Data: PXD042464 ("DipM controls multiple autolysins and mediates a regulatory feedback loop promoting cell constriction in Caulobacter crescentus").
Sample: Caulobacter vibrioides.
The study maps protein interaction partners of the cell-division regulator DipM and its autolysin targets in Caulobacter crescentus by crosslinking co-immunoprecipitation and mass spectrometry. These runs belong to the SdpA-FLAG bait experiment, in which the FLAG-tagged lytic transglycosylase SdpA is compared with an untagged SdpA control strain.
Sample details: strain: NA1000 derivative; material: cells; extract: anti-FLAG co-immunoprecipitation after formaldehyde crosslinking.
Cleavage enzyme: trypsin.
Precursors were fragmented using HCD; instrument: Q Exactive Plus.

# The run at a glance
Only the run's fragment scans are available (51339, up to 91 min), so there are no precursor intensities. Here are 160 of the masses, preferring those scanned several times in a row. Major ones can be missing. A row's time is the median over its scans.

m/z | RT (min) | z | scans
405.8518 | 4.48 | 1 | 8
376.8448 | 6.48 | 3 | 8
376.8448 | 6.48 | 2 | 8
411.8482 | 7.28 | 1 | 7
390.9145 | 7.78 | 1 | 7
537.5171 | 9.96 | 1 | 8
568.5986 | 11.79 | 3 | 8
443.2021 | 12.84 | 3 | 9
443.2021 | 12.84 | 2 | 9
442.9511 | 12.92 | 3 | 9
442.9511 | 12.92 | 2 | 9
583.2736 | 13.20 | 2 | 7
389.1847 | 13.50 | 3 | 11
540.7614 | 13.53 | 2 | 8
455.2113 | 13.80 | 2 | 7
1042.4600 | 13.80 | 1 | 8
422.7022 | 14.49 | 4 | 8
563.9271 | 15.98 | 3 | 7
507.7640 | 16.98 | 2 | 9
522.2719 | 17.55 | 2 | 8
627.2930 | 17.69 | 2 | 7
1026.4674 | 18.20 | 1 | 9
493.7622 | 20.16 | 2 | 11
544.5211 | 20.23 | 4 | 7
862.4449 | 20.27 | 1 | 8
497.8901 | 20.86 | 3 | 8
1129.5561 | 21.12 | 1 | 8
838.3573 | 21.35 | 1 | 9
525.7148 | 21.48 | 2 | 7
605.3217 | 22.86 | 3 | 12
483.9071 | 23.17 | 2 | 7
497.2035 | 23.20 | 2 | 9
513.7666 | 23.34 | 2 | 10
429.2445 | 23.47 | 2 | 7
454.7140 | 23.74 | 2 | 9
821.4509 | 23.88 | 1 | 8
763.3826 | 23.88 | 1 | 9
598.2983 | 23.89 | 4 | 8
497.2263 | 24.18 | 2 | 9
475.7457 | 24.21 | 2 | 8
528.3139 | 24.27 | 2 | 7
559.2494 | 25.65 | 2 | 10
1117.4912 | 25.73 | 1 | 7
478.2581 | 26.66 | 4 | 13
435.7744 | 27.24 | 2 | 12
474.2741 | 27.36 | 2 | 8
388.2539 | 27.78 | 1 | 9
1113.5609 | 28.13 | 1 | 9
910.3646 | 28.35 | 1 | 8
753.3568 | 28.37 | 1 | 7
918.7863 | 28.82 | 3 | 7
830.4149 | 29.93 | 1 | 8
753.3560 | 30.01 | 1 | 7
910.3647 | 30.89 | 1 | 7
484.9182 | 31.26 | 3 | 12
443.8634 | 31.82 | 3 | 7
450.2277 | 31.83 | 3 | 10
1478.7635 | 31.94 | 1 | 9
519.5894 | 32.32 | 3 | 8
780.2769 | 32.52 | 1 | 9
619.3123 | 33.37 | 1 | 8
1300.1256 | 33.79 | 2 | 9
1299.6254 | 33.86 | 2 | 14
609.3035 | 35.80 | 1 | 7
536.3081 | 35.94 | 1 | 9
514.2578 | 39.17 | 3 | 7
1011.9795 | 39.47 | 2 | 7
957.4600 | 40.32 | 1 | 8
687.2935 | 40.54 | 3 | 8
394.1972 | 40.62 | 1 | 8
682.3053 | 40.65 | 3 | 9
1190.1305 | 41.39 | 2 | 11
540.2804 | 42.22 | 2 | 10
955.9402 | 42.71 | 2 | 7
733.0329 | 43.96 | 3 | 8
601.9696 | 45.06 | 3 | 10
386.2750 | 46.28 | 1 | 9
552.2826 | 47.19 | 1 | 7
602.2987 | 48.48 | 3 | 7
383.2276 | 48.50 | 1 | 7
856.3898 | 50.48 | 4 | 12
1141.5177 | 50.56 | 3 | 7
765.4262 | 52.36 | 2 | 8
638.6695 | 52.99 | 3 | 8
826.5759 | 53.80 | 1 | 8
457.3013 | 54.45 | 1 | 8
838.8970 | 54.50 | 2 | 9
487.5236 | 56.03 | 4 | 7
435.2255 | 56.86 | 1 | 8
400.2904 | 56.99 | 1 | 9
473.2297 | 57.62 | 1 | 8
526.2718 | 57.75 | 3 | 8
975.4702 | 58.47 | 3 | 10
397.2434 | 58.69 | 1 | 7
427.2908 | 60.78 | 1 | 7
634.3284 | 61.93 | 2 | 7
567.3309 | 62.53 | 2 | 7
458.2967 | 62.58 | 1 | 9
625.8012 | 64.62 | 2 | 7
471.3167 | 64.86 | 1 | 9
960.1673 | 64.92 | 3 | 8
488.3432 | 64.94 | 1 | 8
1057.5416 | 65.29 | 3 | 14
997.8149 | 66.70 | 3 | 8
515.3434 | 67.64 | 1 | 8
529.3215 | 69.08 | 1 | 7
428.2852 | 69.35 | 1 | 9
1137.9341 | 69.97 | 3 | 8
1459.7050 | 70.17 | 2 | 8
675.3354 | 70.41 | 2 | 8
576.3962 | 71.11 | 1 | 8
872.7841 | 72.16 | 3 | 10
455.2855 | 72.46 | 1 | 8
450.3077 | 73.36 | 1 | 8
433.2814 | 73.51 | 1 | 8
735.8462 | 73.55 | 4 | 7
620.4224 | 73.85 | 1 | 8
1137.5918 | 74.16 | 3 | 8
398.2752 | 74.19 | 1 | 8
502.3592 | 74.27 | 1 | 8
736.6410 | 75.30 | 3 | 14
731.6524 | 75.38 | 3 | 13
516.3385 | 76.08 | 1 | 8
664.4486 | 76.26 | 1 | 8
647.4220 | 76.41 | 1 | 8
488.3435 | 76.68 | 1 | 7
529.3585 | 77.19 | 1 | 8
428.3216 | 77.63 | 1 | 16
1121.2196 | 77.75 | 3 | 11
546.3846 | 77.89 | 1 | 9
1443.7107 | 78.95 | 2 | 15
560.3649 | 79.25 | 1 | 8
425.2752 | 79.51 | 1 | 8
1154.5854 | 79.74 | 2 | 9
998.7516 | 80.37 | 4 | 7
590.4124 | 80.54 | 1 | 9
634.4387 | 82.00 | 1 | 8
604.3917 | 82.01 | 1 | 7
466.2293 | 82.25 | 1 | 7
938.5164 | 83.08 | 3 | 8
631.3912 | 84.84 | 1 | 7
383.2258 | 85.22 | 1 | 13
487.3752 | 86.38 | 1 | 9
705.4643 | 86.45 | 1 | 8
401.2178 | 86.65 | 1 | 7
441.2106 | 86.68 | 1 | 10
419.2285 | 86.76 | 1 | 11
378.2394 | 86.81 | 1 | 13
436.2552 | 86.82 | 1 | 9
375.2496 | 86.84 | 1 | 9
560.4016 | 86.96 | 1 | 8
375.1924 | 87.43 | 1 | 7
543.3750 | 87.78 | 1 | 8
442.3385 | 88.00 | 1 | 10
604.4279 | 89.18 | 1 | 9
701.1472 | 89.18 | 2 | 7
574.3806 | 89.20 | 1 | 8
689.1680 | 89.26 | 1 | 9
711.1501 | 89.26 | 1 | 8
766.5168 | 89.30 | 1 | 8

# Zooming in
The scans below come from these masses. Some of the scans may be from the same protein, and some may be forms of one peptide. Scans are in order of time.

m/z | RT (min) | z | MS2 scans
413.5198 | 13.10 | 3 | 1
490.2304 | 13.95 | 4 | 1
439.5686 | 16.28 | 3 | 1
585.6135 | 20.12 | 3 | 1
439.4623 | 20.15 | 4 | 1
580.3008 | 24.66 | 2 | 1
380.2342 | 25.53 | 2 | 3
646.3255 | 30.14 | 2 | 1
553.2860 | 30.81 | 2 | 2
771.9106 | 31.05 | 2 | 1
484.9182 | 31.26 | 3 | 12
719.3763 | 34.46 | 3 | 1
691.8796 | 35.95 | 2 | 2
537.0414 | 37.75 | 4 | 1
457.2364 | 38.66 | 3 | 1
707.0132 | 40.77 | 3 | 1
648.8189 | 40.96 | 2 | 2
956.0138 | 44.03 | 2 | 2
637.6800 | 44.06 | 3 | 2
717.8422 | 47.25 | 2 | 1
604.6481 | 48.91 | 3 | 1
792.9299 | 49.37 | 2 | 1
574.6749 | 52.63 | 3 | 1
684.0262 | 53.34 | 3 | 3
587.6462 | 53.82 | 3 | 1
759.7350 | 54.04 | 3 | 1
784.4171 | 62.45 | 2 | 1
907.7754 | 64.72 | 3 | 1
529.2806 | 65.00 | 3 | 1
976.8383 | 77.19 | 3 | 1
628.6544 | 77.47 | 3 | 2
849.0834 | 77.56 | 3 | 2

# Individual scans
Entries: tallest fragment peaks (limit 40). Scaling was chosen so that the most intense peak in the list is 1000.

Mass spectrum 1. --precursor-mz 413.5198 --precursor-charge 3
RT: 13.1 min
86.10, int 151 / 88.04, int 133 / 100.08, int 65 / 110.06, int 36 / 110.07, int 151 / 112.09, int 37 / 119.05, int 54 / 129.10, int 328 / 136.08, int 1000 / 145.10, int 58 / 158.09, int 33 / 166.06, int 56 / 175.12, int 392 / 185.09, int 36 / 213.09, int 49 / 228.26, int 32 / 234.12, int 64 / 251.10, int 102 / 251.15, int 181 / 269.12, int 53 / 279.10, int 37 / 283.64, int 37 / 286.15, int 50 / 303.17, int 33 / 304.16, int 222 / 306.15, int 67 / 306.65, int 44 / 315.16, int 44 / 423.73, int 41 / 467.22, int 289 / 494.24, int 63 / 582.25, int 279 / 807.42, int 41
First choice: LHGEGYDYER 0.99
Fragment annotation: 175.12 = y1+ +R, 304.16 = y2+ +E, 467.22 = y3+ +Y, 582.25 = y4+ +D, 251.15 = b2+ +LH, 494.24 = b5+ +GEG, 158.09 = y1-NH3+, 286.15 = y2-H2O+, 251.10 = YD-CO internal, 279.10 = YD internal, 86.10 = imm L/I, 88.04 = imm D, 110.07 = imm H, 112.09 = imm R-NH3, 136.08 = imm Y

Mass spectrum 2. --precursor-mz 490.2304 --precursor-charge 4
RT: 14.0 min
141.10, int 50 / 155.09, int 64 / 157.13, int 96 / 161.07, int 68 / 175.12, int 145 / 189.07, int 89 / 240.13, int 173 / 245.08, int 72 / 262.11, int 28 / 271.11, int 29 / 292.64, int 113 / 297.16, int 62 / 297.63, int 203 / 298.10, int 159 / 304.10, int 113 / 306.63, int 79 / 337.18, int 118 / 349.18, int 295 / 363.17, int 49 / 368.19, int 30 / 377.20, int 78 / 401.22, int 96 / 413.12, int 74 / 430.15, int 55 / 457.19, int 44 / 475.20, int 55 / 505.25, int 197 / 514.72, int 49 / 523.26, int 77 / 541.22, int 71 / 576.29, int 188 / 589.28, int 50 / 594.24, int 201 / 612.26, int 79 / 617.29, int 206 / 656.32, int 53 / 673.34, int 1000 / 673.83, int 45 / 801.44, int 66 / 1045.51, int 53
First choice: HC[+57.0215]DKAIGMDEKPAQAMR 0.99
Fragment annotation: 175.12 = y1+ +R, 377.20 = y3+ +AM, 505.25 = y4+ +Q, 576.29 = y5+ +A, 673.34 = y6+ +P, 337.18 = y6++, 801.44 = y7+ +K, 401.22 = y7++, 1045.51 = y9+ +DE, 523.26 = y9++, 349.18 = y9+++, 617.29 = y11++ +GM, 673.83 = y12++ +I, 298.10 = b2+ +HC[+57.0215], 413.12 = b3+ +D, 541.22 = b4+ +K, 271.11 = b4++, 612.26 = b5+ +A, 306.63 = b5++, 363.17 = b6++ +I, 514.72 = b9++ +GMD, 656.32 = y6-NH3+, 262.11 = b4-H2O++, 594.24 = b5-H2O+, 297.63 = b5-H2O++, 161.07 = GM-CO internal, 189.07 = GM internal, 245.08 = DE internal, 297.16 = PAQ internal, 304.10 = GMD internal, 475.20 = C[+57.0215]DKA internal

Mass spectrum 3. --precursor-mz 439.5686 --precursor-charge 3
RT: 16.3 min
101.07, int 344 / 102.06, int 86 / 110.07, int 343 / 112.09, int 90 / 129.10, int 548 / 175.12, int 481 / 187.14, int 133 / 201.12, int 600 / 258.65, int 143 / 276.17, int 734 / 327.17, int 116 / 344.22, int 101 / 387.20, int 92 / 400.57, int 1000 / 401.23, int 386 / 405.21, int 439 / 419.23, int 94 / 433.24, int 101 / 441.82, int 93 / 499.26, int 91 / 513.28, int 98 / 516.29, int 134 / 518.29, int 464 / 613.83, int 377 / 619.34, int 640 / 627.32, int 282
First choice: DLRNQATIETR 0.99
Fragment annotation: 175.12 = y1+ +R, 276.17 = y2+ +T, 405.21 = y3+ +E, 518.29 = y4+ +I, 619.34 = y5+ +T, 499.26 = b4+, 627.32 = b5+ +Q, 387.20 = y3-H2O+, 201.12 = a2+, 101.07 = imm Q, 102.06 = imm E, 112.09 = imm R-NH3

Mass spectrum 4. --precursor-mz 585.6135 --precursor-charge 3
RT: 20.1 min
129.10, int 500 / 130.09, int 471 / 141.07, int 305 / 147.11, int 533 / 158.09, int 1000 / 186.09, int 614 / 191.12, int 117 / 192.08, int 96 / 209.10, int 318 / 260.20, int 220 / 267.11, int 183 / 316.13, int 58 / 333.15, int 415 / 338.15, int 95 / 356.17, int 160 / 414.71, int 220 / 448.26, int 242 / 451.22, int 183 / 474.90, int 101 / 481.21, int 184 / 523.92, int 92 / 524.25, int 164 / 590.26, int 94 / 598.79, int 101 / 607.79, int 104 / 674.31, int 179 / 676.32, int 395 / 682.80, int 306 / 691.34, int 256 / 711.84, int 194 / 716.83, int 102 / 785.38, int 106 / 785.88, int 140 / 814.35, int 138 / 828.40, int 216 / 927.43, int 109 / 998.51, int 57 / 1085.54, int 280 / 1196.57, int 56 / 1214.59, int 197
First choice: NAFAHESGIHQDGMLK 0.99
Fragment annotation: 147.11 = y1+ +K, 260.20 = y2+ +L, 448.26 = y4+ +GM, 691.34 = y6+ +QD, 828.40 = y7+ +H, 414.71 = y7++, 998.51 = y9+ +GI, 1085.54 = y10+ +S, 1214.59 = y11+ +E, 607.79 = y11++, 676.32 = y12++ +H, 711.84 = y13++ +A, 474.90 = y13+++, 785.38 = y14++ +F, 523.92 = y14+++, 186.09 = b2+ +NA, 333.15 = b3+ +F, 814.35 = b8+, 927.43 = b9+ +I, 682.80 = b13++, 129.10 = y1-H2O+, 130.09 = y1-NH3+, 1196.57 = y11-H2O+, 598.79 = y11-H2O++, 316.13 = b3-NH3+, 158.09 = a2+, 209.10 = AH internal, 267.11 = HE internal, 338.15 = AHE internal, 356.17 = FAH internal, 785.88 = y14++ 13C

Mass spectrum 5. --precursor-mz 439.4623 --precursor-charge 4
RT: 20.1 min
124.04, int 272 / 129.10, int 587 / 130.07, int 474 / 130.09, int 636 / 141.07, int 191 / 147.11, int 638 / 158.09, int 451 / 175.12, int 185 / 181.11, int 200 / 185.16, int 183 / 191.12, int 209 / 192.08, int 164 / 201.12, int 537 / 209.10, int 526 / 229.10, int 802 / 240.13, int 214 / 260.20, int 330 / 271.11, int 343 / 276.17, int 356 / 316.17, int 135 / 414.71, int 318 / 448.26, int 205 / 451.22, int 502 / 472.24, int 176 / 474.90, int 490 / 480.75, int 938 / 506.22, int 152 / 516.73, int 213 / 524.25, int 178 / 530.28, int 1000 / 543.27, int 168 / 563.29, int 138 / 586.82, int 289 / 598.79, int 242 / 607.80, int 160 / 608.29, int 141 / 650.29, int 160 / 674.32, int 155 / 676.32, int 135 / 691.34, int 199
Same neutral mass as scan 4, in a different charge state and at about the same time. Shared peaks include that scan's y1+, y2+, y4+, y6+, y7++, y11++, y12++ and y13+++.
First choice: NAFAHESGIHQDGMLK 0.99
Fragment annotation: 147.11 = y1+ +K, 260.20 = y2+ +L, 448.26 = y4+ +GM, 563.29 = y5+ +D, 691.34 = y6+ +Q, 414.71 = y7++ +H, 543.27 = y10++ +SGI, 607.80 = y11++ +E, 676.32 = y12++ +H, 451.22 = y12+++, 474.90 = y13+++ +A, 129.10 = y1-H2O+, 130.09 = y1-NH3+, 674.32 = y6-NH3+, 598.79 = y11-H2O++, 158.09 = a2+

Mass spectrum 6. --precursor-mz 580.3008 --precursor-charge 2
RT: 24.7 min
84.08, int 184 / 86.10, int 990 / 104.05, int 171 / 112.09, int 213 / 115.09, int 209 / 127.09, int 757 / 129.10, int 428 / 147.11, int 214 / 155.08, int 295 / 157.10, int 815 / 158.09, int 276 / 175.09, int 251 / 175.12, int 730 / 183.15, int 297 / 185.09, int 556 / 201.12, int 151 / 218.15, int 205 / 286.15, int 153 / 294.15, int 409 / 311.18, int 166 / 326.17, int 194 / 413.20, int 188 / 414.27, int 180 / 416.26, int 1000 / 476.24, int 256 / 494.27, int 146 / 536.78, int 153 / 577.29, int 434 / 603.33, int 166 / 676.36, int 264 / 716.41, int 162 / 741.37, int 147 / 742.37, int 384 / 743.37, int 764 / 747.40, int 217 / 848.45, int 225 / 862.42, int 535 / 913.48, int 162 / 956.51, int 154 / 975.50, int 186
First choice: SPLDAVTGGGSAK 0.99
Fragment annotation: 147.11 = y1+ +K, 218.15 = y2+ +A, 476.24 = y6+, 577.29 = y7+ +T, 676.36 = y8+ +V, 747.40 = y9+ +A, 862.42 = y10+ +D, 975.50 = y11+ +L, 536.78 = y12++ +P, 185.09 = b2+ +SP, 413.20 = b4+ +LD, 741.37 = b8+, 129.10 = y1-H2O+, 201.12 = y2-NH3+, 157.10 = a2+, 326.17 = PLD internal, 84.08 = imm K-NH3, 86.10 = imm L/I

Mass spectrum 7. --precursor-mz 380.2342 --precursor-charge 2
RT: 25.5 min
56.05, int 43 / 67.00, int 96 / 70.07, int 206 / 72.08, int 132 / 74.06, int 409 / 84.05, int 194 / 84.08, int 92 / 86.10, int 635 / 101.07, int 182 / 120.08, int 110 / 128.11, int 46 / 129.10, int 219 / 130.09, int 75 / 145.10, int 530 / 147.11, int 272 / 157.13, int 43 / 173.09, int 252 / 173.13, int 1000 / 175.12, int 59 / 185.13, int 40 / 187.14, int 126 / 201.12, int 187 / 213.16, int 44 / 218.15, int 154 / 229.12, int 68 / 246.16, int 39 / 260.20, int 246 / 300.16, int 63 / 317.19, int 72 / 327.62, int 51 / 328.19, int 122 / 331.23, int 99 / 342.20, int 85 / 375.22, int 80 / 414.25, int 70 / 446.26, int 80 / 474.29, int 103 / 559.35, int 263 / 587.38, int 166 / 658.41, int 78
First choice: TAIVDLK 0.98
Fragment annotation: 147.11 = y1+ +K, 260.20 = y2+ +L, 375.22 = y3+ +D, 474.29 = y4+ +V, 587.38 = y5+ +I, 658.41 = y6+ +A, 173.09 = b2+ +TA, 129.10 = y1-H2O+, 130.09 = y1-NH3+, 74.06 = a1+, 145.10 = a2+, 157.13 = AI-CO internal, 185.13 = AI internal, 201.12 = DL-CO internal, 213.16 = IV internal, 229.12 = DL internal, 328.19 = IVD internal, 72.08 = imm V, 84.08 = imm K-NH3, 86.10 = imm L/I

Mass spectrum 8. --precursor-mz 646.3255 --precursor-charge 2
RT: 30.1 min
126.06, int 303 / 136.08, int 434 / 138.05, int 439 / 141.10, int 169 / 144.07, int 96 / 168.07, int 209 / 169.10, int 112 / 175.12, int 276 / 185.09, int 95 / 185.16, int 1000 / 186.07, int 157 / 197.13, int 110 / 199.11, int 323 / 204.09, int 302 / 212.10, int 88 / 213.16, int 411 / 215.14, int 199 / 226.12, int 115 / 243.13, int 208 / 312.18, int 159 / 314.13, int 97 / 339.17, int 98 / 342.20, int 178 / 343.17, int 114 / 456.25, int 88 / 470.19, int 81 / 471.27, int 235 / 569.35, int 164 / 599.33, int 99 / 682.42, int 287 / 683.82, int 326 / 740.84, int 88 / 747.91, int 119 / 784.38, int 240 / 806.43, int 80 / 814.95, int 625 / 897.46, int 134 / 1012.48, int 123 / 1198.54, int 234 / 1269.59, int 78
First choice: no peptide assigned
Part of the spectrum fits: VIEINPAGEDLSQQEHR, 3+, precursor 645.66. Ions: 175.12 = y1+, 213.16 = b2+, 312.18 = y2+, 342.20 = b3+, 897.46 = y7+, 1012.48 = y8+, 1198.54 = y10+, 1269.59 = y11+

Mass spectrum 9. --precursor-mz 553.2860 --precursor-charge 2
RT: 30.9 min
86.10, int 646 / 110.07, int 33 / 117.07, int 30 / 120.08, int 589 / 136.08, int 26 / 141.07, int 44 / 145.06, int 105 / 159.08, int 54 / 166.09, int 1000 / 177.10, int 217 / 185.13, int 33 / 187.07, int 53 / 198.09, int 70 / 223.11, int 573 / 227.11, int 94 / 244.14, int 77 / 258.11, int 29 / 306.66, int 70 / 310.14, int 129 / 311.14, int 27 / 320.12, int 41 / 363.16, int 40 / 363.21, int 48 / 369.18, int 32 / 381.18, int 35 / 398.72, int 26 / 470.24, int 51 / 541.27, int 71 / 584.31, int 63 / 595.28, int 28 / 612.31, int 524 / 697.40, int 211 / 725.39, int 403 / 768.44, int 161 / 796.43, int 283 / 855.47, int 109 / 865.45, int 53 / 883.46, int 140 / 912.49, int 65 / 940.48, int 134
First choice: SRPEAAIASGF 0.99
Fragment annotation: 166.09 = y1+ +F, 223.11 = y2+ +G, 310.14 = y3+ +S, 381.18 = y4+ +A, 244.14 = b2+ +SR, 470.24 = b4+ +PE, 541.27 = b5+ +A, 612.31 = b6+ +A, 306.66 = b6++, 725.39 = b7+ +I, 796.43 = b8+ +A, 398.72 = b8++, 883.46 = b9+ +S, 940.48 = b10+ +G, 227.11 = b2-NH3+, 595.28 = b6-NH3+, 865.45 = b9-H2O+, 584.31 = a6+, 697.40 = a7+, 768.44 = a8+, 855.47 = a9+, 912.49 = a10+, 117.07 = SG-CO internal, 141.07 = AS-H2O internal, 145.06 = SG internal, 159.08 = AS internal, 185.13 = AI internal, 369.18 = PEAA internal, 86.10 = imm L/I, 120.08 = imm F

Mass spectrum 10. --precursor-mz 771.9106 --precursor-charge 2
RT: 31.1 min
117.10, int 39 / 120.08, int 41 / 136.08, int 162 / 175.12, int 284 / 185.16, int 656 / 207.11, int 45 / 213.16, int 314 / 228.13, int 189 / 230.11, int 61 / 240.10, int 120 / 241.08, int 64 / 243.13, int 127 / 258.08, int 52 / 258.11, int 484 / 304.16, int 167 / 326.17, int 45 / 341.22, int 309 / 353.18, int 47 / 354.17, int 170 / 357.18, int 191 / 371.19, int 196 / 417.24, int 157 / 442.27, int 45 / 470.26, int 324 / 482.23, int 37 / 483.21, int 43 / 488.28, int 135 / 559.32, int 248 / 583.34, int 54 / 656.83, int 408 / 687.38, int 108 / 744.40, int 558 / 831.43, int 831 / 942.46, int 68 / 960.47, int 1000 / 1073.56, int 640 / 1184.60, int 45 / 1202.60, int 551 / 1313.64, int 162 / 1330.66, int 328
First choice: IVQELESGQAALER 0.99
Fragment annotation: 175.12 = y1+ +R, 304.16 = y2+ +E, 417.24 = y3+ +L, 488.28 = y4+ +A, 559.32 = y5+ +A, 687.38 = y6+ +Q, 744.40 = y7+ +G, 831.43 = y8+ +S, 960.47 = y9+ +E, 1073.56 = y10+ +L, 1202.60 = y11+ +E, 1330.66 = y12+ +Q, 213.16 = b2+ +IV, 341.22 = b3+ +Q, 470.26 = b4+ +E, 583.34 = b5+ +L, 942.46 = y9-H2O+, 1313.64 = y12-NH3+, 656.83 = y12-H2O++, 185.16 = a2+, 442.27 = a4+, 228.13 = VQ internal, 230.11 = QE-CO internal, 240.10 = QE-H2O internal, 243.13 = EL internal, 258.11 = QE internal, 353.18 = QEL-H2O internal, 357.18 = VQE internal, 371.19 = QEL internal

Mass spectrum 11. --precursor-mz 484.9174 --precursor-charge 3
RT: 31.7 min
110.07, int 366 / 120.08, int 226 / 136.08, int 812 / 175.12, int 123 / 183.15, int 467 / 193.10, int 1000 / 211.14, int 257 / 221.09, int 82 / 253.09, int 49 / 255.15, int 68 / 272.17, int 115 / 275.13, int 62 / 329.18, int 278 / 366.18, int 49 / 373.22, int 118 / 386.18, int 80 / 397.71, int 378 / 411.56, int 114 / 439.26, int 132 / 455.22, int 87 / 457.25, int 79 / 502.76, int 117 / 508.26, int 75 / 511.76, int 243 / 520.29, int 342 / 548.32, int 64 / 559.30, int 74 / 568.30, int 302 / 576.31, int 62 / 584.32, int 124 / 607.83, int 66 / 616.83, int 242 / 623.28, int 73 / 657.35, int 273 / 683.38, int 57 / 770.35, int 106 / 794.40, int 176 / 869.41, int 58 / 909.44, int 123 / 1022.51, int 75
First choice: GYPLLDHHFTPR 0.90
Fragment annotation: 175.12 = y1+ +R, 272.17 = y2+ +P, 373.22 = y3+ +T, 520.29 = y4+ +F, 657.35 = y5+ +H, 329.18 = y5++, 794.40 = y6+ +H, 397.71 = y6++, 909.44 = y7+ +D, 455.22 = y7++, 1022.51 = y8+ +L, 511.76 = y8++, 568.30 = y9++ +L, 616.83 = y10++ +P, 411.56 = y10+++, 221.09 = b2+ +GY, 255.15 = y2-NH3+, 502.76 = y8-H2O++, 559.30 = y9-H2O++, 607.83 = y10-H2O++, 193.10 = a2+, 183.15 = PL-CO internal, 211.14 = PL internal, 253.09 = DH internal, 275.13 = HH internal, 366.18 = LDH internal, 439.26 = PLLD internal, 576.31 = PLLDH internal, 110.07 = imm H, 120.08 = imm F, 136.08 = imm Y

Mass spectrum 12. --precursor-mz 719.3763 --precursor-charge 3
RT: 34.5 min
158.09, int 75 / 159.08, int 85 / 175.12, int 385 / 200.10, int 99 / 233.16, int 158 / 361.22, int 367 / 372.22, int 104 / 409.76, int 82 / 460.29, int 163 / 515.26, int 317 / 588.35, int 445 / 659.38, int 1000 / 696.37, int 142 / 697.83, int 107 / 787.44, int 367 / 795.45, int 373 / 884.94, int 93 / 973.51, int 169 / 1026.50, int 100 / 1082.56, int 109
First choice: LFQVHAVTEGTDAQAQVSVR 0.99
Fragment annotation: 175.12 = y1+ +R, 361.22 = y3+ +SV, 460.29 = y4+ +V, 588.35 = y5+ +Q, 659.38 = y6+ +A, 787.44 = y7+ +Q, 973.51 = y9+ +DA, 696.37 = b6+, 795.45 = b7+ +V, 1082.56 = b10+ +TEG, 158.09 = y1-NH3+, 233.16 = a2+, 159.08 = GT internal, 200.10 = AQ internal

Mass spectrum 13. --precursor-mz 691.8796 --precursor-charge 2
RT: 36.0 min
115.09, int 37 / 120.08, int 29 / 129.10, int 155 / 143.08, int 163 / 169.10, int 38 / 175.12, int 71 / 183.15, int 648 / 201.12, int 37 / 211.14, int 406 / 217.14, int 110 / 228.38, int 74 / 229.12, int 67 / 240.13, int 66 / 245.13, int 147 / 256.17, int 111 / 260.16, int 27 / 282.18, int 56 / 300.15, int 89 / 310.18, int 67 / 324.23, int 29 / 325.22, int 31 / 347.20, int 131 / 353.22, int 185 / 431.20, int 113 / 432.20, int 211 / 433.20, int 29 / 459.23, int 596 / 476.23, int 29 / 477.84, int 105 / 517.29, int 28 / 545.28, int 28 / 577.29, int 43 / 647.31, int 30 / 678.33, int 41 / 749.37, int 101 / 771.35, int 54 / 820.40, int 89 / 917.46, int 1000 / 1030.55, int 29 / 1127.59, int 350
First choice: AALPIPAATTEAEK 0.99
Fragment annotation: 476.23 = y4+, 577.29 = y5+ +T, 678.33 = y6+ +T, 749.37 = y7+ +A, 820.40 = y8+ +A, 917.46 = y9+ +P, 459.23 = y9++, 1030.55 = y10+ +I, 1127.59 = y11+ +P, 143.08 = b2+ +AA, 256.17 = b3+ +L, 353.22 = b4+ +P, 129.10 = y1-H2O+, 115.09 = a2+, 325.22 = a4+, 169.10 = PA internal, 183.15 = LP-CO internal, 211.14 = LP internal, 240.13 = PAA internal, 282.18 = ALP internal, 324.23 = LPI internal

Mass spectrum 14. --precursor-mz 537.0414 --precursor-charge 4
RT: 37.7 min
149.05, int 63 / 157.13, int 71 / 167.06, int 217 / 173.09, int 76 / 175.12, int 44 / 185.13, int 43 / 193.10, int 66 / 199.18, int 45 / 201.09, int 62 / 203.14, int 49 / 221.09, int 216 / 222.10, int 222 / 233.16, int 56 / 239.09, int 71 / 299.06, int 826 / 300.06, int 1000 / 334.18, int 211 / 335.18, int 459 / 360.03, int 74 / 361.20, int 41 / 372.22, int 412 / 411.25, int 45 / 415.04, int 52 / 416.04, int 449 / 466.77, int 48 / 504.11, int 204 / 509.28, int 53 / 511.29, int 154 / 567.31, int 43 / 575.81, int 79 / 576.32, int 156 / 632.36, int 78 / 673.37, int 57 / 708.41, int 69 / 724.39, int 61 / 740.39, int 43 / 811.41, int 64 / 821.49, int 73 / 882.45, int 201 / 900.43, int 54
First choice: FLLHGDGAAIEAELAKHPGAK 0.90
Fragment annotation: 372.22 = y4+, 509.28 = y5+ +H, 708.41 = y7+ +AK, 821.49 = y8+ +L, 411.25 = y8++, 575.81 = y11++ +EAE, 632.36 = y12++ +I, 511.29 = b4+, 811.41 = b8+, 882.45 = b9+ +A, 466.77 = y9-H2O++, 233.16 = a2+

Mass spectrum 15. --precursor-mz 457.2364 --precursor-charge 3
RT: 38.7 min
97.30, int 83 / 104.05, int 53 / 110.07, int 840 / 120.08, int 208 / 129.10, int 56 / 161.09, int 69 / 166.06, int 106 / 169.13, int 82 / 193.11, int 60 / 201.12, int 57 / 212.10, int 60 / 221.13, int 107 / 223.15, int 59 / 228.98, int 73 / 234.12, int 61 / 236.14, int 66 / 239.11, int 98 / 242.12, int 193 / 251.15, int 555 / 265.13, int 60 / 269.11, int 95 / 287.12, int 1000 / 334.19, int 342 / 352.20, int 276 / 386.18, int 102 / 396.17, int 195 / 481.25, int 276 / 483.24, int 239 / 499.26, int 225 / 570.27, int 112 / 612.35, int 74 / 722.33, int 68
First choice: IHTFISTSPVHM 0.99
Fragment annotation: 287.12 = y2+ +HM, 386.18 = y3+ +V, 483.24 = y4+ +P, 242.12 = y4++, 570.27 = y5+ +S, 251.15 = b2+ +IH, 352.20 = b3+ +T, 499.26 = b4+ +F, 612.35 = b5+ +I, 269.11 = y2-H2O+, 334.19 = b3-H2O+, 481.25 = b4-H2O+, 223.15 = a2+, 201.12 = IS internal, 239.11 = HT internal, 104.05 = imm M, 110.07 = imm H, 120.08 = imm F

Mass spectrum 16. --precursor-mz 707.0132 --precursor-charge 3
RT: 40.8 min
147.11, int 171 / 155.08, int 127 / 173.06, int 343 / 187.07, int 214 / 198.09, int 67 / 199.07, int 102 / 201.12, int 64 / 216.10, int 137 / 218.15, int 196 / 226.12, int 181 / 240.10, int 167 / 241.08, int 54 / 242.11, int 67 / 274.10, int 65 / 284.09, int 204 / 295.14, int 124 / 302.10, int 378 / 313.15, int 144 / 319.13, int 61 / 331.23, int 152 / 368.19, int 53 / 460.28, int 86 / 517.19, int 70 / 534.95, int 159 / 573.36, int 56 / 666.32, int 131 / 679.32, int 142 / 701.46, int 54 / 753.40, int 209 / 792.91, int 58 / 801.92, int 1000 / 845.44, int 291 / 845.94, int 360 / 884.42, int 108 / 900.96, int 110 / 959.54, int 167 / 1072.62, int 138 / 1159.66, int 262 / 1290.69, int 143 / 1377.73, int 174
First choice: DGEQSPGASMSLEEKLELAK 0.99
Fragment annotation: 147.11 = y1+ +K, 218.15 = y2+ +A, 331.23 = y3+ +L, 460.28 = y4+ +E, 573.36 = y5+ +L, 701.46 = y6+ +K, 959.54 = y8+ +EE, 1072.62 = y9+ +L, 1159.66 = y10+ +S, 1290.69 = y11+ +M, 1377.73 = y12+ +S, 753.40 = y14++ +GA, 801.92 = y15++ +P, 845.44 = y16++ +S, 173.06 = b2+ +DG, 302.10 = b3+ +E, 517.19 = b5+ +QS, 201.12 = y2-NH3+, 792.91 = y15-H2O++, 900.96 = y17-NH3++, 284.09 = b3-H2O+, 274.10 = a3+, 155.08 = PG internal, 187.07 = GE internal, 198.09 = QS-H2O internal, 216.10 = QS internal, 226.12 = PGA internal, 242.11 = SPG internal, 295.14 = QSP-H2O internal, 313.15 = QSP internal, 845.94 = y16++ 13C

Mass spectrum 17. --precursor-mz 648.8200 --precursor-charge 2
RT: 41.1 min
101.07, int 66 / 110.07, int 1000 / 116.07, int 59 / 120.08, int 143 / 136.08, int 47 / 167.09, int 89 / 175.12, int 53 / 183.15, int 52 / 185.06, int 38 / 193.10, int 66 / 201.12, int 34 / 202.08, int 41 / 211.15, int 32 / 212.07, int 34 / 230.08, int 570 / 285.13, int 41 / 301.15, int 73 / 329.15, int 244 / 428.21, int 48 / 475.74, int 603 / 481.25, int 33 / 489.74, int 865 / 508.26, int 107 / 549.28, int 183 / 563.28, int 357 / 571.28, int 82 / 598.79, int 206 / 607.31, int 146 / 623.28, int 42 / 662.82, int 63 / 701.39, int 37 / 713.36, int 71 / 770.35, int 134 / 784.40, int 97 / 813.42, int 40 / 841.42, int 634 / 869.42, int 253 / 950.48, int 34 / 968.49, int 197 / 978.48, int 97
First choice: DNVVVFDTTMR 0.90
Fragment annotation: 175.12 = y1+ +R, 508.26 = y4+ +TTM, 623.28 = y5+ +D, 770.35 = y6+ +F, 869.42 = y7+ +V, 968.49 = y8+ +V, 230.08 = b2+ +DN, 329.15 = b3+ +V, 428.21 = b4+ +V, 950.48 = y8-H2O+, 475.74 = y8-H2O++, 212.07 = b2-H2O+, 202.08 = a2+, 301.15 = a3+, 120.08 = imm F

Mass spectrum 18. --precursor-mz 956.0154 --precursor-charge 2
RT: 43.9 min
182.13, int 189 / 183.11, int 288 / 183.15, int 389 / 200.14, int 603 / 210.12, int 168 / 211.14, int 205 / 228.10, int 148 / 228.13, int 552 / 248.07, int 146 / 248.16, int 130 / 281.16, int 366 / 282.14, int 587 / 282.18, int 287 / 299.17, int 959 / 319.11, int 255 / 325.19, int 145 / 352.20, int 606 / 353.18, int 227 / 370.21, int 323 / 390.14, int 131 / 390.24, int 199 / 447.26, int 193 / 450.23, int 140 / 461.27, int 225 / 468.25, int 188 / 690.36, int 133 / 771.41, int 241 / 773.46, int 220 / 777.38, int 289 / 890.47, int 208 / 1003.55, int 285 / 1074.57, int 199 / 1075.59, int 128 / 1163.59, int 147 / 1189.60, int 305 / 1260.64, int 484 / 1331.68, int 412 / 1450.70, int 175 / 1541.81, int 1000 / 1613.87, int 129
First choice: QVAAPLAADATEAQIAAATK 0.99
Fragment annotation: 248.16 = y2+ +TK, 390.24 = y4+ +AA, 461.27 = y5+ +A, 773.46 = y8+ +AQI, 1003.55 = y10+ +TE, 1074.57 = y11+ +A, 1189.60 = y12+ +D, 1260.64 = y13+ +A, 1331.68 = y14+ +A, 1541.81 = y16+ +PL, 771.41 = y16++, 228.13 = b2+ +QV, 299.17 = b3+ +A, 370.21 = b4+ +A, 210.12 = b2-H2O+, 281.16 = b3-H2O+, 282.14 = b3-NH3+, 352.20 = b4-H2O+, 353.18 = b4-NH3+, 450.23 = b5-NH3+, 890.47 = b10-H2O+, 200.14 = a2+, 183.15 = PL-CO internal, 211.14 = PL internal, 282.18 = APL internal, 468.25 = PLAAD internal

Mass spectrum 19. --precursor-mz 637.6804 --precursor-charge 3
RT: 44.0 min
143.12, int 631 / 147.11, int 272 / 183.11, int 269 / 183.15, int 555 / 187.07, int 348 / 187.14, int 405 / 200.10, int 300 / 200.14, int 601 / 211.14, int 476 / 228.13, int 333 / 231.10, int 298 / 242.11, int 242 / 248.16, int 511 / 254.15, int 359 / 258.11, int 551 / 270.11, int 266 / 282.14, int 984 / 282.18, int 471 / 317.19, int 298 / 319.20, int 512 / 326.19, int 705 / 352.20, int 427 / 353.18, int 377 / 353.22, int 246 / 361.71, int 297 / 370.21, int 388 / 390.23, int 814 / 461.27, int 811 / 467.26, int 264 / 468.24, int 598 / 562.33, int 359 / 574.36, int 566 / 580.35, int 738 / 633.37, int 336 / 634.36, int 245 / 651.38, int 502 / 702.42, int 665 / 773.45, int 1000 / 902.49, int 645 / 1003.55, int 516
The same neutral mass as scan 18, at another charge and at about the same time. Shared peaks include scan 18's b2+, b4+, y2+, y4+, y5+, y8+ and y10+.
First choice: QVAAPLAADATEAQIAAATK 0.99
Fragment annotation: 147.11 = y1+ +K, 248.16 = y2+ +T, 319.20 = y3+ +A, 390.23 = y4+ +A, 461.27 = y5+ +A, 574.36 = y6+ +I, 702.42 = y7+ +Q, 773.45 = y8+ +A, 902.49 = y9+ +E, 1003.55 = y10+ +T, 228.13 = b2+ +QV, 370.21 = b4+ +AA, 467.26 = b5+ +P, 580.35 = b6+ +L, 651.38 = b7+ +A, 282.14 = b3-NH3+, 352.20 = b4-H2O+, 562.33 = b6-H2O+, 633.37 = b7-H2O+, 200.14 = a2+, 183.15 = PL-CO internal, 187.07 = AD internal, 200.10 = AQ internal, 211.14 = PL internal, 231.10 = TE internal, 258.11 = AAD internal, 282.18 = APL internal, 353.22 = AAPL internal, 468.24 = PLAAD internal

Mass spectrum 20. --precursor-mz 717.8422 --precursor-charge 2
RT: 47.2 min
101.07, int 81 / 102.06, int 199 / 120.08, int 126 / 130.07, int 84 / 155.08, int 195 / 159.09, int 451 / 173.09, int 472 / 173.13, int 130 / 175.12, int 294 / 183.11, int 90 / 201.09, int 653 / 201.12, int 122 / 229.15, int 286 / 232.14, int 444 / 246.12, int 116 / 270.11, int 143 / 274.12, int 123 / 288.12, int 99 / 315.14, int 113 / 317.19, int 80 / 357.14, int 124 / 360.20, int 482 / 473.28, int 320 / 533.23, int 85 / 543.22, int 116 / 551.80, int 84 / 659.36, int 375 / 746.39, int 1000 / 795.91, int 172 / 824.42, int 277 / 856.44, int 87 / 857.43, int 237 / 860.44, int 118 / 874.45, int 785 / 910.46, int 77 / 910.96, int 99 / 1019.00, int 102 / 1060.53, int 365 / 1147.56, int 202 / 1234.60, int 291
First choice: AESSWQSWIQGR 0.99
Fragment annotation: 175.12 = y1+ +R, 232.14 = y2+ +G, 360.20 = y3+ +Q, 473.28 = y4+ +I, 659.36 = y5+ +W, 746.39 = y6+ +S, 874.45 = y7+ +Q, 1060.53 = y8+ +W, 1147.56 = y9+ +S, 1234.60 = y10+ +S, 201.09 = b2+ +AE, 288.12 = b3+ +S, 856.44 = y7-H2O+, 857.43 = y7-NH3+, 270.11 = b3-H2O+, 357.14 = b4-H2O+, 543.22 = b5-H2O+, 173.09 = a2+, 246.12 = SW-CO internal, 274.12 = SW internal, 315.14 = WQ internal, 101.07 = imm Q, 102.06 = imm E, 159.09 = imm W

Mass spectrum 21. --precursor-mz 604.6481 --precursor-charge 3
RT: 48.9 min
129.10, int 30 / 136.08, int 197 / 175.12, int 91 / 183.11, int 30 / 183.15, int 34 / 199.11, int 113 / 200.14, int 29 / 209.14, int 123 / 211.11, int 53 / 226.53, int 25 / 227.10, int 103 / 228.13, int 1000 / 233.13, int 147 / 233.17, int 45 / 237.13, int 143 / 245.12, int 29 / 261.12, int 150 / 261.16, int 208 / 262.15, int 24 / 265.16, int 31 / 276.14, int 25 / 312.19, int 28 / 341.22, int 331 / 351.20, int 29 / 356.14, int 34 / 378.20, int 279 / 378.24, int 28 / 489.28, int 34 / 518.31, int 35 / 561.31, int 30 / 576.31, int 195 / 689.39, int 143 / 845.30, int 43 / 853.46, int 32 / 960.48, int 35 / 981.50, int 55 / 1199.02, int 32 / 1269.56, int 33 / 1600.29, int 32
First choice: HVPALSPEEYLSNISR 0.99
Fragment annotation: 175.12 = y1+ +R, 262.15 = y2+ +S, 489.28 = y4+ +NI, 576.31 = y5+ +S, 689.39 = y6+ +L, 981.50 = y8+ +EY, 237.13 = b2+ +HV, 518.31 = b5+ +PAL, 960.48 = b9+, 245.12 = y2-NH3+, 209.14 = a2+, 356.14 = PEE internal, 136.08 = imm Y

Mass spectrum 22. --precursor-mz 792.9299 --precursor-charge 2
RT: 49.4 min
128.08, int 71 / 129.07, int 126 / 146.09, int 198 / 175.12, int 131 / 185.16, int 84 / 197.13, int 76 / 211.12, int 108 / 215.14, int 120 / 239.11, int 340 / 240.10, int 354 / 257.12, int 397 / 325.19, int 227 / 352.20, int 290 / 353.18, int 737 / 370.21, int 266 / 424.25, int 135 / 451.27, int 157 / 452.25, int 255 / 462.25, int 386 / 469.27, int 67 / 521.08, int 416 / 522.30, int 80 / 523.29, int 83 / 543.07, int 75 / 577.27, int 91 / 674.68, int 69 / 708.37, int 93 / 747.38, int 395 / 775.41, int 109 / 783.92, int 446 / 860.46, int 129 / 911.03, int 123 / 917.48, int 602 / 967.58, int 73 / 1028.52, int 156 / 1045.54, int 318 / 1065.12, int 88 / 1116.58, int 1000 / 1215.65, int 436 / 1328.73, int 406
First choice: QQLVAQGIGLDTWR 0.99
Fragment annotation: 175.12 = y1+ +R, 462.25 = y3+ +TW, 577.27 = y4+ +D, 747.38 = y6+ +GL, 860.46 = y7+ +I, 917.48 = y8+ +G, 1045.54 = y9+ +Q, 1116.58 = y10+ +A, 1215.65 = y11+ +V, 1328.73 = y12+ +L, 257.12 = b2+ +QQ, 370.21 = b3+ +L, 469.27 = b4+ +V, 1028.52 = y9-NH3+, 239.11 = b2-H2O+, 240.10 = b2-NH3+, 352.20 = b3-H2O+, 353.18 = b3-NH3+, 451.27 = b4-H2O+, 452.25 = b4-NH3+, 522.30 = b5-H2O+, 523.29 = b5-NH3+, 708.37 = b7-NH3+, 783.92 = p-H2O++

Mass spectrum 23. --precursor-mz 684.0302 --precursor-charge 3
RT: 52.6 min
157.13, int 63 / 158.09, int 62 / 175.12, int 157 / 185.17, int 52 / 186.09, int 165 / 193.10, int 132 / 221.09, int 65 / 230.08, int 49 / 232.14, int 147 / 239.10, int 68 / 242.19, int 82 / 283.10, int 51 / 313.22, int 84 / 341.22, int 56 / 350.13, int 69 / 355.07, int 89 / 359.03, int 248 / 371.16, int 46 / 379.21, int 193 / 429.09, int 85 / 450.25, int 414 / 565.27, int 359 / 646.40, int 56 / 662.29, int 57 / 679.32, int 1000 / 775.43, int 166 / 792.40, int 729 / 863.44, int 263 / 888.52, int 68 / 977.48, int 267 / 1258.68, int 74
First choice: LKALGYELGQNALNDAFGR 0.99
Fragment annotation: 175.12 = y1+ +R, 232.14 = y2+ +G, 379.21 = y3+ +F, 450.25 = y4+ +A, 565.27 = y5+ +D, 679.32 = y6+ +N, 792.40 = y7+ +L, 863.44 = y8+ +A, 977.48 = y9+ +N, 242.19 = b2+ +LK, 313.22 = b3+ +A, 646.40 = b6+ +LGY, 775.43 = b7+ +E, 888.52 = b8+ +L, 1258.68 = b12+, 158.09 = y1-NH3+, 662.29 = y6-NH3+, 186.09 = GQ internal, 193.10 = GY-CO internal, 221.09 = GY internal, 230.08 = ND internal, 350.13 = GYE internal, 371.16 = GQNA internal

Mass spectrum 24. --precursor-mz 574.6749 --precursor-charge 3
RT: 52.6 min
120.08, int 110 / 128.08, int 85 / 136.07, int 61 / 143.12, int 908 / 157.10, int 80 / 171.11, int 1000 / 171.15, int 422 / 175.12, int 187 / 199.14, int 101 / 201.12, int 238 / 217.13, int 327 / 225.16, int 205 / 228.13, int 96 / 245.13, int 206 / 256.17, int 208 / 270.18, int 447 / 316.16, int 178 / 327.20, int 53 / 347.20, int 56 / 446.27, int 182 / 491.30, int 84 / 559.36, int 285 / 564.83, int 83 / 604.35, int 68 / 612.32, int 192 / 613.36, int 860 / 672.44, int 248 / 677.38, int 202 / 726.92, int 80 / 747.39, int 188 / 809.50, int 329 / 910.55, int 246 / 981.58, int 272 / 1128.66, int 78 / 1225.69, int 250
First choice: AVVVGAPFATHLIVTAR 0.99
Fragment annotation: 175.12 = y1+ +R, 347.20 = y3+ +TA, 446.27 = y4+ +V, 559.36 = y5+ +I, 672.44 = y6+ +L, 809.50 = y7+ +H, 910.55 = y8+ +T, 981.58 = y9+ +A, 491.30 = y9++, 1128.66 = y10+ +F, 564.83 = y10++, 1225.69 = y11+ +P, 613.36 = y11++, 677.38 = y13++ +GA, 726.92 = y14++ +V, 171.11 = b2+ +AV, 270.18 = b3+ +V, 604.35 = y11-H2O++, 143.12 = a2+, 157.10 = VG internal, 171.15 = VV-CO internal, 199.14 = VV internal, 201.12 = VT internal, 217.13 = PF-CO internal, 228.13 = VGA internal, 245.13 = PF internal, 256.17 = VVG internal, 316.16 = APF internal, 327.20 = VVGA internal, 120.08 = imm F

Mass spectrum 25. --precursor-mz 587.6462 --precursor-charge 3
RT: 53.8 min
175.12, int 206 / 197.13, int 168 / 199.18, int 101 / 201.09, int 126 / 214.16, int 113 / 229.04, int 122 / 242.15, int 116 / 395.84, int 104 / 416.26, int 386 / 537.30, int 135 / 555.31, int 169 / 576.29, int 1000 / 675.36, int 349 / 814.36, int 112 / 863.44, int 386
First choice: QIAELITESTVC[+57.0215]GLAR 0.90
Fragment annotation: 175.12 = y1+ +R, 416.26 = y4+ +GLA, 576.29 = y5+ +C[+57.0215], 675.36 = y6+ +V, 863.44 = y8+ +ST, 242.15 = b2+ +QI, 555.31 = b5+ +AEL, 537.30 = b5-H2O+, 214.16 = a2+, 201.09 = AE internal

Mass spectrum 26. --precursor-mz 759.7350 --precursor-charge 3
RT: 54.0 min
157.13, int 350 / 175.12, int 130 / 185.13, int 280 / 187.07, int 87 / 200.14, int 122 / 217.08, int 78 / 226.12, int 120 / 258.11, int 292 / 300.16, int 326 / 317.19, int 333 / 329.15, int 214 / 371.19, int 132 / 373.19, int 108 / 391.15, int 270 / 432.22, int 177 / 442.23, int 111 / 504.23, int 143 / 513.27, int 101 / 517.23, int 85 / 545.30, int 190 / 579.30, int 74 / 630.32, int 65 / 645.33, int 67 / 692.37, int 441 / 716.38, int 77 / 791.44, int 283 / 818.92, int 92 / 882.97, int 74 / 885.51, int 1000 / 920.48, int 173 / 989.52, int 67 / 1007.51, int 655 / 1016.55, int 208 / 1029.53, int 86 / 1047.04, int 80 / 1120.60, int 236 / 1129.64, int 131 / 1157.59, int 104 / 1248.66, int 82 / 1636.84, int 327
First choice: LADAAAKPQYQISEVFLDAAR 0.99
Fragment annotation: 175.12 = y1+ +R, 317.19 = y3+ +AA, 432.22 = y4+ +D, 545.30 = y5+ +L, 692.37 = y6+ +F, 791.44 = y7+ +V, 920.48 = y8+ +E, 1007.51 = y9+ +S, 1120.60 = y10+ +I, 1248.66 = y11+ +Q, 1636.84 = y14+ +PQY, 818.92 = y14++, 882.97 = y15++ +K, 989.52 = y18++ +AAA, 1047.04 = y19++ +D, 185.13 = b2+ +LA, 300.16 = b3+ +D, 371.19 = b4+ +A, 442.23 = b5+ +A, 513.27 = b6+ +A, 1029.53 = b10+, 1157.59 = b11+ +Q, 579.30 = b11++, 157.13 = a2+, 187.07 = AD internal, 200.14 = AK internal, 217.08 = SE internal, 226.12 = PQ internal, 258.11 = ADA internal, 329.15 = ADAA internal, 630.32 = PQYQI internal

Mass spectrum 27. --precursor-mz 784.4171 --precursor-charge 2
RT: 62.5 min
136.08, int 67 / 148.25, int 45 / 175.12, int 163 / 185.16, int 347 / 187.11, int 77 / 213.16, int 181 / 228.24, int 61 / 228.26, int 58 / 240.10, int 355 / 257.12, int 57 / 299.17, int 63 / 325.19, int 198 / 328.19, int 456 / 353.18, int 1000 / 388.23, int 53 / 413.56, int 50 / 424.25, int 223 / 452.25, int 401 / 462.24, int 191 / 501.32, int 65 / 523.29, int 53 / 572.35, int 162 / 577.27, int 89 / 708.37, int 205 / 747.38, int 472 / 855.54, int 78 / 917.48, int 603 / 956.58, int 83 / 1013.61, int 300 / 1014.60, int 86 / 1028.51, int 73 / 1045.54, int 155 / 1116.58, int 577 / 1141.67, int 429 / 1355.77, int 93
Compared with scan 22, the neutral mass is about 17.03 Da lighter. The peaks in common include scan 22's y1+, y3+, y4+, y6+, y8+, y9+ and y10+. Moved by the same mass: that scan's b2+ to 240.10, b3+ to 353.18, b4+ to 452.25.
First choice: [-17.0265]-QQLVAQGIGLDTWR 0.99
Fragment annotation: 175.12 = y1+ +R, 462.24 = y3+ +TW, 577.27 = y4+ +D, 747.38 = y6+ +GL, 917.48 = y8+ +GI, 1045.54 = y9+ +Q, 1116.58 = y10+ +A, 240.10 = b2+ +[-17.0265]-QQ, 353.18 = b3+ +L, 452.25 = b4+ +V, 523.29 = b5+ +A, 708.37 = b7+ +QG, 1028.51 = y9-NH3+, 325.19 = a3+, 424.25 = a4+, 257.12 = AQG internal, 299.17 = VAQ internal
Probable co-eluting peptide: VLDVGAGTGLLAIAAAR, 2+, precursor 784.46. Ions: 213.16 = b2+, 328.19 = b3+, 501.32 = y5+, 572.35 = y6+, 855.54 = y9+, 1013.61 = y11+, 1141.67 = y13+

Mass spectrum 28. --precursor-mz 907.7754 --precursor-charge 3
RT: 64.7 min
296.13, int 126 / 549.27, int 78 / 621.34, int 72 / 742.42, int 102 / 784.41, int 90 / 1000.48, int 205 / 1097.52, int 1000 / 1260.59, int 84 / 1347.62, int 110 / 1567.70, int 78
First choice: AGATTINLPDTVGYSYPSEYGELFR 0.90
Fragment annotation: 621.34 = y5+, 784.41 = y6+ +Y, 1000.48 = y8+ +SE, 1097.52 = y9+ +P, 549.27 = y9++, 1260.59 = y10+ +Y, 1347.62 = y11+ +S, 1567.70 = y13+ +GY, 742.42 = b8+

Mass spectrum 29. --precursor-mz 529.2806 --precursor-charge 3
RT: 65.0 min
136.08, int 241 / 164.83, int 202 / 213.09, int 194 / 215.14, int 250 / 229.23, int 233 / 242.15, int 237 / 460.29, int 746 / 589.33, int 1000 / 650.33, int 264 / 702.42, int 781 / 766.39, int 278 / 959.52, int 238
First choice: LQMEPDAVLEAITR 0.90
Fragment annotation: 460.29 = y4+, 589.33 = y5+ +E, 702.42 = y6+ +L, 242.15 = b2+ +LQ, 213.09 = PD internal, 215.14 = IT internal

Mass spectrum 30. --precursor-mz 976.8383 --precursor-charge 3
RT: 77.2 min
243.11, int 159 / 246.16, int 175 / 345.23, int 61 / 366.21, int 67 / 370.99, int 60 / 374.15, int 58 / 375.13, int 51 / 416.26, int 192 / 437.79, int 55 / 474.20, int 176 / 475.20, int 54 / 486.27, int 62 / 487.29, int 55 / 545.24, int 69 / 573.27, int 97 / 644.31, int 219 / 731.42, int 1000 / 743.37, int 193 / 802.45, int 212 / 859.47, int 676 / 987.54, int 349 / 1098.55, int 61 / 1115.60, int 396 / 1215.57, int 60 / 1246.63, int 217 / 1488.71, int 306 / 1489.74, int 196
First choice: VGGMEVAVNGATQLINQMQQGAPFAAVAR 0.90
Fragment annotation: 246.16 = y2+ +AR, 345.23 = y3+ +V, 416.26 = y4+ +A, 487.29 = y5+ +A, 731.42 = y7+ +PF, 366.21 = y7++, 802.45 = y8+ +A, 859.47 = y9+ +G, 987.54 = y10+ +Q, 1115.60 = y11+ +Q, 1246.63 = y12+ +M, 1488.71 = y14+ +NQ, 474.20 = b5+, 573.27 = b6+ +V, 644.31 = b7+ +A, 743.37 = b8+ +V, 1098.55 = y11-NH3+, 243.11 = NQ internal, 374.15 = NQM internal, 375.13 = GGME internal, 486.27 = PFAAV internal

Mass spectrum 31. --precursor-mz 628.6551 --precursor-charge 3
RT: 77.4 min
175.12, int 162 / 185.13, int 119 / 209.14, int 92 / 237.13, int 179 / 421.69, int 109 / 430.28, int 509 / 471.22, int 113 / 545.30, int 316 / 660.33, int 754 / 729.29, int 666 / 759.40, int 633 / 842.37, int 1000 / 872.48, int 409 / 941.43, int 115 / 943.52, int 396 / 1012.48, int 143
First choice: HVFDDDIVALVDDALAR 0.99
Fragment annotation: 175.12 = y1+ +R, 430.28 = y4+ +ALA, 545.30 = y5+ +D, 660.33 = y6+ +D, 759.40 = y7+ +V, 872.48 = y8+ +L, 943.52 = y9+ +A, 237.13 = b2+ +HV, 729.29 = b6+, 842.37 = b7+ +I, 421.69 = b7++, 941.43 = b8+ +V, 471.22 = b8++, 1012.48 = b9+ +A, 209.14 = a2+, 185.13 = AL internal

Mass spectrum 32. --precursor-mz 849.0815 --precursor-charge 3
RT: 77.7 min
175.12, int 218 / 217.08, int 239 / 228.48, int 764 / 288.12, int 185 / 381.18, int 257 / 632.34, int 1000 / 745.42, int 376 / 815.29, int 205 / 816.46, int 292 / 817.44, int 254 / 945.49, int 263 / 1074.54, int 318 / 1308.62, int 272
First choice: TDAANPPADISALSFEEALSQLER 0.90
Fragment annotation: 175.12 = y1+ +R, 632.34 = y5+, 745.42 = y6+ +L, 816.46 = y7+ +A, 945.49 = y8+ +E, 1074.54 = y9+ +E, 217.08 = b2+ +TD, 288.12 = b3+ +A, 381.18 = PPAD internal

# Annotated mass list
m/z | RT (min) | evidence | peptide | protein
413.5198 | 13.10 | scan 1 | LHGEGYDYER | Alkaline phosphatase (A0A0H3CCE1)
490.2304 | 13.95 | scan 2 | HC[+57.0215]DKAIGMDEKPAQAMR | plsX
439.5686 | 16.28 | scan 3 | DLRNQATIETR | Parvulin-like PPIase (Q9A7N3)
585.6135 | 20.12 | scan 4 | NAFAHESGIHQDGMLK | leuA
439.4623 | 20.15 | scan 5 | NAFAHESGIHQDGMLK | leuA
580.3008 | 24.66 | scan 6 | SPLDAVTGGGSAK | Alkaline phosphatase (A0A0H3CCE1)
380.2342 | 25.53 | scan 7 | TAIVDLK | Parvulin-like PPIase (Q9A7N3)
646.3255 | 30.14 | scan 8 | not assigned | -
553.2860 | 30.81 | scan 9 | SRPEAAIASGF | leuA
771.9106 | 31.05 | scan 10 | IVQELESGQAALER | xseB
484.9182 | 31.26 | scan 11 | GYPLLDHHFTPR | sdpA
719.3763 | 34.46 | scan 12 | LFQVHAVTEGTDAQAQVSVR | leuA
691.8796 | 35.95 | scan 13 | AALPIPAATTEAEK | Alkaline phosphatase (A0A0H3CCE1)
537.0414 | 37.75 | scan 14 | FLLHGDGAAIEAELAKHPGAK | plsX
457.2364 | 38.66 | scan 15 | IHTFISTSPVHM | leuA
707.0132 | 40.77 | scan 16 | DGEQSPGASMSLEEKLELAK | leuA
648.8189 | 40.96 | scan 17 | DNVVVFDTTMR | leuA
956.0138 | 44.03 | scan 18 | QVAAPLAADATEAQIAAATK | Parvulin-like PPIase (Q9A7N3)
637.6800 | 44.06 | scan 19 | QVAAPLAADATEAQIAAATK | Parvulin-like PPIase (Q9A7N3)
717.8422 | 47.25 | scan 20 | AESSWQSWIQGR | Parvulin-like PPIase (Q9A7N3)
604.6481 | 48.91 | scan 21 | HVPALSPEEYLSNISR | Aminotransferase (A0A0H3C7C8)
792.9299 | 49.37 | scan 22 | QQLVAQGIGLDTWR | Parvulin-like PPIase (Q9A7N3)
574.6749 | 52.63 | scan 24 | AVVVGAPFATHLIVTAR | Acyl-CoA dehydrogenase, short-chain specific (A0A0H3C7X5)
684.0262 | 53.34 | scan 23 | LKALGYELGQNALNDAFGR | leuA
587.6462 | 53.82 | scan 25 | QIAELITESTVC[+57.0215]GLAR | leuA
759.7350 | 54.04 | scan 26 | LADAAAKPQYQISEVFLDAAR | Parvulin-like PPIase (Q9A7N3)
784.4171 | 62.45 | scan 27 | [-17.0265]-QQLVAQGIGLDTWR | Parvulin-like PPIase (Q9A7N3)
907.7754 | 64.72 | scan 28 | AGATTINLPDTVGYSYPSEYGELFR | leuA
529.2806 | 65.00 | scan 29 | LQMEPDAVLEAITR | leuA
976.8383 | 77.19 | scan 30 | VGGMEVAVNGATQLINQMQQGAPFAAVAR | Parvulin-like PPIase (Q9A7N3)
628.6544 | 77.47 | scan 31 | HVFDDDIVALVDDALAR | leuA
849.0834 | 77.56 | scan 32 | TDAANPPADISALSFEEALSQLER | xseB

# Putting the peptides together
- Scans 1, 6 and 13: 3 peptides of Alkaline phosphatase (CCNA_02545, A0A0H3CCE1). These scans cover residues 215-227, 245-258 and 357-366 of its 557 residues.
- Scans 2 and 14: 2 peptides of Phosphate acyltransferase (plsX, Q9A8I5). These scans cover residues 37-57 and 64-80 of its 360 residues.
- Scans 3, 7, 18, 19, 20, 22, 26, 27 and 30: 7 peptides of Parvulin-like PPIase (CC_1688, Q9A7N3). These scans cover residues 202-215, 220-231, 250-299, 361-387 and 491-501 of its 501 residues.
- Scans 4, 5, 9, 12, 15, 16, 17, 23, 25, 28, 29 and 31: 11 peptides of 2-isopropylmalate synthase (leuA, B8H607). These scans cover residues 13-43, 70-85, 106-117, 121-134, 171-195, 301-316, 351-369, 379-395, 456-475 and 514-524 of its 524 residues.
- Scans 10 and 32: 2 peptides of Exodeoxyribonuclease 7 small subunit (xseB, B8GXC6). These scans cover residues 2-39 of its 84 residues.